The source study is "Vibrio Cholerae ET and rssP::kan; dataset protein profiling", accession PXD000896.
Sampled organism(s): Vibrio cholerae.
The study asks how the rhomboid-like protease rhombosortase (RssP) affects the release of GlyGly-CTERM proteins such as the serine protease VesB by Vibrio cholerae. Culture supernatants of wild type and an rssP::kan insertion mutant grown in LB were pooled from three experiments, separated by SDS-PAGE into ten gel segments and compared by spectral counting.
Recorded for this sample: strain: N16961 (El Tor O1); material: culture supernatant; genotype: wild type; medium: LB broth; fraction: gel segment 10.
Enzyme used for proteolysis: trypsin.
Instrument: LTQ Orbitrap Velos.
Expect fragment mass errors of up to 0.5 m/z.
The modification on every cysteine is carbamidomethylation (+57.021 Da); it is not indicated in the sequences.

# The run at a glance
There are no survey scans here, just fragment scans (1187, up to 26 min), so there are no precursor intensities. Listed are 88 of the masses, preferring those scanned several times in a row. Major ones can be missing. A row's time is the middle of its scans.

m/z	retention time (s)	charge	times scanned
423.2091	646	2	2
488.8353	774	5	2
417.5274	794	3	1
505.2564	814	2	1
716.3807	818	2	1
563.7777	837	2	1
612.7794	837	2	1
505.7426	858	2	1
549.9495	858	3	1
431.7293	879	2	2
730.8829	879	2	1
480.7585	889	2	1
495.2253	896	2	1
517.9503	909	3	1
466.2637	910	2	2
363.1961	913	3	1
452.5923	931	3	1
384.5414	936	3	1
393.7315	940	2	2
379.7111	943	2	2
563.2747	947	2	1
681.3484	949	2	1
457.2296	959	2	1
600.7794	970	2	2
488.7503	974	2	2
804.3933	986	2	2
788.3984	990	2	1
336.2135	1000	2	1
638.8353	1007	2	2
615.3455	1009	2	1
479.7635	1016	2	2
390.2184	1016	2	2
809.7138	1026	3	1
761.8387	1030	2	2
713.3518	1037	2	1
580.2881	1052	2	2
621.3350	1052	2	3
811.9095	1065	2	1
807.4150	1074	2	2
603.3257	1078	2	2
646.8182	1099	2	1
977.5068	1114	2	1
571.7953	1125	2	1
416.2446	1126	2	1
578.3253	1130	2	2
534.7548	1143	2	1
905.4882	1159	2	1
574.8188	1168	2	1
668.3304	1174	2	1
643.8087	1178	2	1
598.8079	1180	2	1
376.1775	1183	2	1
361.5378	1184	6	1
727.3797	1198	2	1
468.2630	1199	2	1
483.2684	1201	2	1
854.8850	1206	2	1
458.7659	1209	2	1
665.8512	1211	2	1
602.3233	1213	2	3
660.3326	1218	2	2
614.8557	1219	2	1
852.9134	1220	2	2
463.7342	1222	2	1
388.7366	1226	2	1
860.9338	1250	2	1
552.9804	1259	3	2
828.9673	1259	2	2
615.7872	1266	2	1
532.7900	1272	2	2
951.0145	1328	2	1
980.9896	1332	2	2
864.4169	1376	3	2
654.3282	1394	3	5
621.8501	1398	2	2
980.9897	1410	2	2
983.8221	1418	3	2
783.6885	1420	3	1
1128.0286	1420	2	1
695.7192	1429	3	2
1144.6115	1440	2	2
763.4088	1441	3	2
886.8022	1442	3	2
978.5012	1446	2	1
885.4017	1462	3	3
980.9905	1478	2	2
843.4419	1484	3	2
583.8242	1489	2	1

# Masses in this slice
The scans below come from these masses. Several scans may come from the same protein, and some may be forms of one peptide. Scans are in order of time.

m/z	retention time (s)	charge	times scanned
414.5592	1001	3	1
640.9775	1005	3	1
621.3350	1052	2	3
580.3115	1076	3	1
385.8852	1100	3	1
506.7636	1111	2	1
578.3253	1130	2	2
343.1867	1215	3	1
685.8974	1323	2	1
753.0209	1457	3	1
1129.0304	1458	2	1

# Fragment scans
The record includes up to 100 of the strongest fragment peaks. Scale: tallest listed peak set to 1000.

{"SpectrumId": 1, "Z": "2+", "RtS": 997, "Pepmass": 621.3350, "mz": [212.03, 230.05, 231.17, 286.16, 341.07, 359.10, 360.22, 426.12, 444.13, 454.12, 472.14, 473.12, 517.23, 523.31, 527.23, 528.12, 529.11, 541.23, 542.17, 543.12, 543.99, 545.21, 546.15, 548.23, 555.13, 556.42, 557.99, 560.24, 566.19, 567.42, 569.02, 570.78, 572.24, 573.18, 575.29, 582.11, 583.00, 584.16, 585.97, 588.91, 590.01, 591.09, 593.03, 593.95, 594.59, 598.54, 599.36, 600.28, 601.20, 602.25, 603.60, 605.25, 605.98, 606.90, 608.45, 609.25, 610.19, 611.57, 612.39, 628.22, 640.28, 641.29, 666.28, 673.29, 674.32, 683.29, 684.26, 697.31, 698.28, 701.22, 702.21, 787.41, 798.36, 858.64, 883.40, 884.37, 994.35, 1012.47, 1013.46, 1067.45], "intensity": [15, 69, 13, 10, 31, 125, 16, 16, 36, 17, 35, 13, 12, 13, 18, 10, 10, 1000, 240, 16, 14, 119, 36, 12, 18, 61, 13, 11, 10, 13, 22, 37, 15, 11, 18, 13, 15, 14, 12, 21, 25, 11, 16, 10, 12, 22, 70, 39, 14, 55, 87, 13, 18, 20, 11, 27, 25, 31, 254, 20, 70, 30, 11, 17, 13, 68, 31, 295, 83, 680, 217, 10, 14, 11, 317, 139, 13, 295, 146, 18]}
Matched peaks:
y_4+ 444.13
y_5+ +P 541.23
y_6+ +V 640.28
y_7+ +G 697.31
y_8+ +W 883.40
y_9+ +E 1012.47
y_10++ +K 570.78
b_2+ +TK 230.05
b_3+ +E 359.10
b_4+ +W 545.21
b_5+ +G 602.25
b_6+ +V 701.22
b_3-H2O+ 341.07
b_6-H2O+ 683.29
parent-H2O++ 612.39
b_3+ isotope 360.22
y_5+ isotope 542.17
b_4+ isotope 546.15
y_6+ isotope 641.29
y_7+ isotope 698.28
b_6+ isotope 702.21
y_8+ isotope 884.37
y_9+ isotope 1013.46
Sequence: TKEWGVPPTAR
P(correct): 99%
Runners-up: nothing close
Source protein: Flagellin A (flaA, P0C6C3)

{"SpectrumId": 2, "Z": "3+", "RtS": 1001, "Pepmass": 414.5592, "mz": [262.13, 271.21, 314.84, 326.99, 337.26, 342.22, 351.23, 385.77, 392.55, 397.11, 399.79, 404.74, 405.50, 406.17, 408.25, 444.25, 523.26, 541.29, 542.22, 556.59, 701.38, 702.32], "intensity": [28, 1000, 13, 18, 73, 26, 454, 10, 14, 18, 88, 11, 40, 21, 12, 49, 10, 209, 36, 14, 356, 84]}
Same neutral mass as scan 1, at another charge and at about the same time. Shared peaks include scan 1's b_6+, y_4+ and y_5+.
Matched peaks:
y_4+ 444.25
y_5+ +P 541.29
y_5++ 271.21
b_6+ 701.38
b_6++ 351.23
b_7++ +P 399.79
y_5-H2O++ 262.13
y_5+ isotope 542.22
b_6+ isotope 702.32
Sequence: TKEWGVPPTAR
P(correct): 60%
Runners-up: nothing close
Source protein: Flagellin A (flaA, P0C6C3), if the peptide is right

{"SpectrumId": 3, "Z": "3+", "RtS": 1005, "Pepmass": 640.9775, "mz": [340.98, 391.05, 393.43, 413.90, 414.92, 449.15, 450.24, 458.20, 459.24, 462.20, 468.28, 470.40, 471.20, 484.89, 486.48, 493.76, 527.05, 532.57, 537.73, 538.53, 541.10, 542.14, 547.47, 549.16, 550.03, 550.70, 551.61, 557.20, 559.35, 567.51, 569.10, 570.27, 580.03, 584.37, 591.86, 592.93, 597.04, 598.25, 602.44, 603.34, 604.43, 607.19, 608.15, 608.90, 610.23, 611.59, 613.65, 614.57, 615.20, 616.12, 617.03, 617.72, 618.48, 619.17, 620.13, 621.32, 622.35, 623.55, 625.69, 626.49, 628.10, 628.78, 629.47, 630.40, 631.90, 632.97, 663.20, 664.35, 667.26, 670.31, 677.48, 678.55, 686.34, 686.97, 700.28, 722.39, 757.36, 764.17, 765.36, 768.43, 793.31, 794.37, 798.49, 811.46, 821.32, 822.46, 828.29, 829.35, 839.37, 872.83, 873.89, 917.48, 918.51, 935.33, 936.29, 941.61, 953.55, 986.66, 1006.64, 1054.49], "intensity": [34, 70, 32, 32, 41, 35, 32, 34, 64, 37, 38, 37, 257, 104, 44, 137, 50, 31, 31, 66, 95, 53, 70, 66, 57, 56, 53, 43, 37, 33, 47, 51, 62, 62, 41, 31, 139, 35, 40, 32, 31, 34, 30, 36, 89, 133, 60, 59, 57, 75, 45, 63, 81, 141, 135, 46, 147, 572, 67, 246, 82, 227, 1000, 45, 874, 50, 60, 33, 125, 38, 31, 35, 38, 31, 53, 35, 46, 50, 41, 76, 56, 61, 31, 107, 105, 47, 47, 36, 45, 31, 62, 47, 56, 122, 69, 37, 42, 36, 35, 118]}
Matched peaks:
y_4+ 462.20
y_8+ 821.32
y_9+ +N 935.33
y_12++ +QSA 611.59
b_6+ 700.28
b_9++ +QSA 493.76
b_12++ +NGT 629.47
b_7-NH3+ 811.46
b_9-H2O++ 484.89
y_8+ isotope 822.46
y_9+ isotope 936.29
Sequence: MRDLALQSANGTNSASER
P(correct): 99%
Runners-up: nothing close
Source protein: Flagellin A (flaA, P0C6C3)

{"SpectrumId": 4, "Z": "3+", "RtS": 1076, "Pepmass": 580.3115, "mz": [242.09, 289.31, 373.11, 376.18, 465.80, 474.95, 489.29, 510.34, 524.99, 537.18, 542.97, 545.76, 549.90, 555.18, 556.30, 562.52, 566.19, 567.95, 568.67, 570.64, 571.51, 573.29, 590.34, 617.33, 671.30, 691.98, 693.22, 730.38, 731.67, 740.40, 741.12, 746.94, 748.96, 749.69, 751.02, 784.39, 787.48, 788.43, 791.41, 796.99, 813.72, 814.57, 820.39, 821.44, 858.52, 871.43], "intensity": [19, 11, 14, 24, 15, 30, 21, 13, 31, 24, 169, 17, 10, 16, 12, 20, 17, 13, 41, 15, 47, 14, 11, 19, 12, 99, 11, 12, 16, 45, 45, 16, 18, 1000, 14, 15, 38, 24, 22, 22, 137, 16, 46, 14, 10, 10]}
Matched peaks:
y_4+ 489.29
y_7+ +ETT 820.39
y_8++ +K 474.95
y_12++ 691.98
y_13++ +D 749.69
y_14++ +K 813.72
y_14+++ 542.97
b_7+ 791.41
b_9++ +KE 524.99
b_14++ 796.99
y_13-H2O++ 740.40
y_7+ isotope 821.44
Sequence: IKDTDFAKETTQLTK
P(correct): 99%
Runners-up: nothing close
Source protein: Flagellin A (flaA, P0C6C3)

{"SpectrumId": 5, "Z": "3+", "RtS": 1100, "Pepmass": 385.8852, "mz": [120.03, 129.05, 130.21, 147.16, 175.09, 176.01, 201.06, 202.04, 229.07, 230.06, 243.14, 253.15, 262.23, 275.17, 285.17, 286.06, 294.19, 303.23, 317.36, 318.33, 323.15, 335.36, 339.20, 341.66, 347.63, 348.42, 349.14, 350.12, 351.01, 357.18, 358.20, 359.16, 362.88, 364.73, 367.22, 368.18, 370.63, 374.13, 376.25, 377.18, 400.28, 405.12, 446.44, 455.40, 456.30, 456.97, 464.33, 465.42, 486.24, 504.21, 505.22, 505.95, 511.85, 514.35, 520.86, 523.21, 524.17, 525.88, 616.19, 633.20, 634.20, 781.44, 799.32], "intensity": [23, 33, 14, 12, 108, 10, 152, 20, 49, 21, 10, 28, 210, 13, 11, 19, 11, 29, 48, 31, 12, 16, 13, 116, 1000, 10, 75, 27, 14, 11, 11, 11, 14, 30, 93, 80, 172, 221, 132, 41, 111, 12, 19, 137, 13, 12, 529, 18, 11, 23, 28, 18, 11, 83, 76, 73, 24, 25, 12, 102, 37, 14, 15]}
Matched peaks:
y_3+ +TKK 376.25
y_4+ +F 523.21
y_4++ 262.23
y_4+++ 175.09
y_6++ +FE 400.28
y_7++ +K 464.33
y_8++ +L 520.86
y_8+++ 347.63
b_2+ +DL 229.07
b_4+ +KF 504.21
b_5+ +E 633.20
b_5++ 317.36
y_1-H2O+ 129.05
y_7-H2O++ 455.40
y_8-H2O+++ 341.66
a_2+ 201.06
Imm-F 120.03
y_3+ isotope 377.18
y_4+ isotope 524.17
b_5+ isotope 634.20
Sequence: DLKFEFTKK
P(correct): 99%
Runners-up: nothing close
Source protein: Flagellin A (flaA, P0C6C3)

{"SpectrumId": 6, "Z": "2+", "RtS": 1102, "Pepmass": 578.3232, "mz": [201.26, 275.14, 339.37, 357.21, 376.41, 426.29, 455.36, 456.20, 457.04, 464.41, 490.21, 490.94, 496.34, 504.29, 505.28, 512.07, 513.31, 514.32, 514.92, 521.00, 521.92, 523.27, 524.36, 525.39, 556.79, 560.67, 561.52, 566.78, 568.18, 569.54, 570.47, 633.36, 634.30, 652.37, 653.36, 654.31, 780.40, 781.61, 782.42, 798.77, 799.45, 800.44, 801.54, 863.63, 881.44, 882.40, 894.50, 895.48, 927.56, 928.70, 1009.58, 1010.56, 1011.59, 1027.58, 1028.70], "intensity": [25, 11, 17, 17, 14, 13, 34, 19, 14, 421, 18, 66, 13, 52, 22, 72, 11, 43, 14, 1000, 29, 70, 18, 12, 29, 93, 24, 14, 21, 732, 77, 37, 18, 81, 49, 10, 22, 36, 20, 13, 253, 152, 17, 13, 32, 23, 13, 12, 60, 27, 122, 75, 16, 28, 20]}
The same neutral mass as scan 5, in a different charge state and at about the same time. Recurring here: scan 5's b_4+, b_5+, y_4+, y_7++ and y_8++.
Matched peaks:
y_4+ 523.27
y_5+ +E 652.37
y_6+ +F 799.45
y_7+ +K 927.56
y_7++ 464.41
y_8++ +L 521.00
b_4+ 504.29
b_5+ +E 633.36
b_6+ +F 780.40
b_7+ +T 881.44
b_8+ +K 1009.58
a_2+ 201.26
parent-H2O++ 569.54
y_4+ isotope 524.36
y_6+ isotope 800.44
b_7+ isotope 882.40
y_7+ isotope 928.70
b_8+ isotope 1010.56
Sequence: DLKFEFTKK
P(correct): 99%
Runners-up: nothing close
Source protein: Flagellin A (flaA, P0C6C3)

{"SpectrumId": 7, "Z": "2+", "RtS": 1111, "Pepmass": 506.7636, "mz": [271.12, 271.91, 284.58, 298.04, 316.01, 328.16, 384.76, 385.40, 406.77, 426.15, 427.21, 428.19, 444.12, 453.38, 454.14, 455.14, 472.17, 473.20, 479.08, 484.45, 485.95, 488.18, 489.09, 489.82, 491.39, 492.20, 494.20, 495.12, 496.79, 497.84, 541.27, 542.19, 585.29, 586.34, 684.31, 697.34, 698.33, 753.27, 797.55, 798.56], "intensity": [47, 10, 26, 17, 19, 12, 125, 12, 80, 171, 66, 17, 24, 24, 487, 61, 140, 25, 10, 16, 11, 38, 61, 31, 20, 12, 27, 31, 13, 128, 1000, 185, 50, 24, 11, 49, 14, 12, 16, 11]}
Compared with scan 1, the neutral mass is about 229.14 Da lighter. Shared peaks include that scan's y_5+ and y_7+. Shifted by that mass: that scan's b_6+ to 472.17 (b_4+ here).
Matched peaks:
y_5+ 541.27
y_5++ 271.12
y_7+ +GV 697.34
b_4+ 472.17
y_4-H2O+ 426.15
b_4-H2O+ 454.14
parent-H2O++ 497.84
b_4+ isotope 473.20
y_5+ isotope 542.19
y_7+ isotope 698.33
Sequence: EWGVPPTAR
P(correct): 90%
Runners-up: nothing close
Source protein: Flagellin A (flaA, P0C6C3)

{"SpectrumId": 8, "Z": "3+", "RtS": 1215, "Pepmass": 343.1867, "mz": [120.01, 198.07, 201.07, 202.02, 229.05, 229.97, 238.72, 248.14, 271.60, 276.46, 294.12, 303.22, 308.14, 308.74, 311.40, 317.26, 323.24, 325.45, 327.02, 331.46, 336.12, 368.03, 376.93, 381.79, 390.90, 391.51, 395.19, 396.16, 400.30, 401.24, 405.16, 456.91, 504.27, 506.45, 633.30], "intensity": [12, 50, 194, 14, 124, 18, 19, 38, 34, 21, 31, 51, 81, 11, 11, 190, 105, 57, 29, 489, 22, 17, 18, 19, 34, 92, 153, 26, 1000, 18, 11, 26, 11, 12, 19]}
Against scan 6, the neutral mass is about 128.09 Da lighter. Moved by the same mass, divided by the ion's charge: that scan's y_4+ to 395.19 (y_3+ here), y_7++ to 400.30 (y_6++ here), y_8++ to 456.91 (y_7++ here).
Matched peaks:
y_2+ +TK 248.14
y_3+ +F 395.19
y_3++ 198.07
y_5++ +FE 336.12
y_6++ +K 400.30
y_7++ +L 456.91
b_2+ +DL 229.05
b_5++ +KFE 317.26
b_6++ +F 390.90
b_5-H2O++ 308.14
a_2+ 201.07
y_6-H2O++ or y_6-NH3++ 391.51
y_3+ isotope 396.16
Sequence: DLKFEFTK
P(correct): 99%
Runners-up: nothing close
Source protein: Flagellin A (flaA, P0C6C3)

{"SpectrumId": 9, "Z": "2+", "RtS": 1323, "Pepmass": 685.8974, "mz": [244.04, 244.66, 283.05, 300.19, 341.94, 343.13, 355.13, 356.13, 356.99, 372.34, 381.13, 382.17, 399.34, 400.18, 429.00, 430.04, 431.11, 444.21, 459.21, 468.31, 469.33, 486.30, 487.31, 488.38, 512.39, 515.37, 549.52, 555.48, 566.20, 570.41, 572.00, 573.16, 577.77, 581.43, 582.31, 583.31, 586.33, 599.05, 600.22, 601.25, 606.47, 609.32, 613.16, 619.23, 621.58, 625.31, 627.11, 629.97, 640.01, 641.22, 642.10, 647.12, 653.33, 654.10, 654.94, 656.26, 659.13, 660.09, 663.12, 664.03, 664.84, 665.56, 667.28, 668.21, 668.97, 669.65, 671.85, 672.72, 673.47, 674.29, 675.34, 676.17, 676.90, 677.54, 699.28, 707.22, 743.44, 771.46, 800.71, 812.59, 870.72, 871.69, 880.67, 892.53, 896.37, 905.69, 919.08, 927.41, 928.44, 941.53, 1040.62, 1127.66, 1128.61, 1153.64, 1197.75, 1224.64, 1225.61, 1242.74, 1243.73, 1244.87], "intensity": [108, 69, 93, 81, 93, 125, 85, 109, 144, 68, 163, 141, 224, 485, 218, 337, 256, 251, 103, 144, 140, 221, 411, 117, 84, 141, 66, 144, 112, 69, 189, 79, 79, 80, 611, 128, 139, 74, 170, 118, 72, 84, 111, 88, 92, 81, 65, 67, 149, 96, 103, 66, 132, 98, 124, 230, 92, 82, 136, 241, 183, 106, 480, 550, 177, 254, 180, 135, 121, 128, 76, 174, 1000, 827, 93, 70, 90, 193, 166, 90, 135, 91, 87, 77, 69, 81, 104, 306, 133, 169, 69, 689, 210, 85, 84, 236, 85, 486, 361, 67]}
Matched peaks:
y_4+ 444.21
y_7+ +VLD 771.46
y_9+ +AV 941.53
y_11+ +GE 1127.66
y_12+ +D 1242.74
b_2+ +KD 244.04
b_4+ +GE 430.04
b_6+ +AV 600.22
b_7+ +V 699.28
b_9+ +LD 927.41
b_10+ +I 1040.62
b_11+ +I 1153.64
b_12+ +A 1224.64
b_3-H2O+ 283.05
b_6-H2O+ 582.31
parent-H2O++ 676.90
b_6-H2O+ isotope 583.31
b_9+ isotope 928.44
y_11+ isotope 1128.61
y_12+ isotope 1243.73
Sequence: KDGEAVVLDIIAK
P(correct): 99%
Runners-up: nothing close
Source protein: Flagellin A (flaA, P0C6C3)

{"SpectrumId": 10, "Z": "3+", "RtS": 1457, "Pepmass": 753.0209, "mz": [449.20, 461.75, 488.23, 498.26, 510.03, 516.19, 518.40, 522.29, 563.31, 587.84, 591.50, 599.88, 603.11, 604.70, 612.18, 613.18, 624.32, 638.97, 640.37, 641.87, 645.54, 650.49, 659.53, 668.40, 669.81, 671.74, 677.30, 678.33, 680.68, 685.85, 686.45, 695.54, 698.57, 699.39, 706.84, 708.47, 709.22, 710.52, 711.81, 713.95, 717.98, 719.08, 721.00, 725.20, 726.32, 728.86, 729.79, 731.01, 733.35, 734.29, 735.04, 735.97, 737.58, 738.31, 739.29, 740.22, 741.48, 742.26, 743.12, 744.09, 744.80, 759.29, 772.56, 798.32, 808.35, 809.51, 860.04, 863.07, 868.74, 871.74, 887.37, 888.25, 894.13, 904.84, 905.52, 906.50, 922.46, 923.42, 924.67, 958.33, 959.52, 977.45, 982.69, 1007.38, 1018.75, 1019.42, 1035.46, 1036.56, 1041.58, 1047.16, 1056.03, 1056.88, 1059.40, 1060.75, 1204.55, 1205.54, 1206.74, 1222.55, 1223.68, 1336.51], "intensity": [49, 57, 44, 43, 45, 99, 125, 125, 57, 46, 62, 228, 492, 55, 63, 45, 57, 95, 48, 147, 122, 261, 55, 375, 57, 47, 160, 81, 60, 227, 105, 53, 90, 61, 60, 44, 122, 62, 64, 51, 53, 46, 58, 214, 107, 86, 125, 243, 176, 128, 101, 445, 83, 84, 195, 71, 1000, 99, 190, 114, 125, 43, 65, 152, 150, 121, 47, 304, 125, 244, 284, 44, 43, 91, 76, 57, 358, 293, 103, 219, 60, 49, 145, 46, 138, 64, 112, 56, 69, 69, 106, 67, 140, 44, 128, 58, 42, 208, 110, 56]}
Matched peaks:
y_4+ 522.29
y_7+ +GQT 808.35
y_8+ +N 922.46
y_8++ 461.75
y_9+ +I 1035.46
y_9++ 518.40
y_10++ +Y 599.88
y_11++ +T 650.49
y_12++ +A 685.85
y_15++ +EEL 871.74
b_5+ 516.19
b_8+ +EEL 887.37
b_9+ +A 958.33
b_10+ +T 1059.40
b_11+ +Y 1222.55
b_12++ +I 668.40
b_13++ +N 725.20
b_18++ 982.69
b_19++ +F 1056.03
b_11-H2O++ 603.11
b_14-H2O++ 744.80
y_6-H2O+ or y_13-H2O++ 733.35
b_8+ isotope 888.25
b_9+ isotope 959.52
y_9+ isotope 1036.56
b_11+ isotope 1223.68
Sequence: DGDDIEELATYINGQTDLFK
P(correct): 99%
Runners-up: nothing close
Source protein: Flagellin A (flaA, P0C6C3)

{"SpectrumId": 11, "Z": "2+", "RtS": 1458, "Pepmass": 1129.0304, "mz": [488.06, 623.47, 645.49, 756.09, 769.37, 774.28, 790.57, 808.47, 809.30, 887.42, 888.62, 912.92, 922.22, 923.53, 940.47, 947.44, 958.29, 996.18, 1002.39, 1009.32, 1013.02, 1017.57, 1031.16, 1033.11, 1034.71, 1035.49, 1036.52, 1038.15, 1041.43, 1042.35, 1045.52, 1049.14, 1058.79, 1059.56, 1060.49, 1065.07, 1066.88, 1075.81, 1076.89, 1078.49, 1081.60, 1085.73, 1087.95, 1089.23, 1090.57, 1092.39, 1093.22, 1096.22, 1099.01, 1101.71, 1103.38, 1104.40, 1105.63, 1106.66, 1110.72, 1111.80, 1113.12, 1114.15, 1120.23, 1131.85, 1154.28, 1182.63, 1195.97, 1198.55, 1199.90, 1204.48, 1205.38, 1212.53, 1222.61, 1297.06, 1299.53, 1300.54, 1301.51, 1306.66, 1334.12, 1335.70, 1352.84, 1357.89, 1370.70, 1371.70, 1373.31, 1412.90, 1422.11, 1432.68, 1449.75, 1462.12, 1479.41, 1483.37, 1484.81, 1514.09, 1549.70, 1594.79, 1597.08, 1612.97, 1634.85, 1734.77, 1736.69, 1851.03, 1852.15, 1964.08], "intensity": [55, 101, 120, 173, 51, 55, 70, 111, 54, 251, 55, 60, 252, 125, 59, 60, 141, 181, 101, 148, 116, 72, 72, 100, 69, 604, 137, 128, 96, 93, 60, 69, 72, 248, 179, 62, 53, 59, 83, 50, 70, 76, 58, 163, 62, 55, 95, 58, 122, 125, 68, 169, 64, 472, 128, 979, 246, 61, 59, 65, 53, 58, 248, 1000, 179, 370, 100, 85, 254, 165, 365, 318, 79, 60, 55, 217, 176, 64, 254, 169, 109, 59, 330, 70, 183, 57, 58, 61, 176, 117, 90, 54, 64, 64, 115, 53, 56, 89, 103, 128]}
Same neutral mass as scan 10, at another charge and at about the same time. Shared peaks include scan 10's b_8+, b_9+, b_10+, b_11+, y_7+ and y_9+.
Matched peaks:
y_5+ 623.47
y_7+ +GQ 808.47
y_9+ +IN 1035.49
y_10+ +Y 1198.55
y_11+ +T 1299.53
y_12+ +A 1370.70
y_14+ +EL 1612.97
b_6+ 645.49
b_7+ +E 774.28
b_8+ +L 887.42
b_9+ +A 958.29
b_10+ +T 1059.56
b_11+ +Y 1222.61
b_12+ +I 1335.70
b_13+ +N 1449.75
b_15+ +GQ 1634.85
b_17+ +TD 1851.03
b_18+ +L 1964.08
y_7-H2O+ 790.57
y_9-H2O+ 1017.57
y_14-H2O+ 1594.79
b_9-H2O+ 940.47
b_10-H2O+ 1041.43
b_11-H2O+ 1204.48
b_13-NH3+ 1432.68
parent-H2O++ 1120.23
y_7+ isotope 809.30
b_8+ isotope 888.62
y_9+ isotope 1036.52
b_10+ isotope 1060.49
b_11-H2O+ isotope 1205.38
y_11+ isotope 1300.54
y_12+ isotope 1371.70
b_17+ isotope 1852.15
Sequence: DGDDIEELATYINGQTDLFK
P(correct): 99%
Runners-up: nothing close
Source protein: Flagellin A (flaA, P0C6C3)

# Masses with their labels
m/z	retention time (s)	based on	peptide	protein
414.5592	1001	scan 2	TKEWGVPPTAR (uncertain)	flaA, if the peptide is right
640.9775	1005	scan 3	MRDLALQSANGTNSASER	flaA
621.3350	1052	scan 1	TKEWGVPPTAR	flaA
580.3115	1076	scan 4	IKDTDFAKETTQLTK	flaA
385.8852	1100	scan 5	DLKFEFTKK	flaA
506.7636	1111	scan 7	EWGVPPTAR	flaA
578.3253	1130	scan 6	DLKFEFTKK	flaA
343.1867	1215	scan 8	DLKFEFTK	flaA
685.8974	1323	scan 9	KDGEAVVLDIIAK	flaA
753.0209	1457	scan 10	DGDDIEELATYINGQTDLFK	flaA
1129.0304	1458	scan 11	DGDDIEELATYINGQTDLFK	flaA

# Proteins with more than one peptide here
- Scans 1, 3, 4, 5, 6, 7, 8, 9, 10 and 11: 8 peptides of Flagellin A (flaA, P0C6C3). These scans cover residues 92-109, 183-234 and 338-352 of its 379 residues. Scan 2 may belong here too.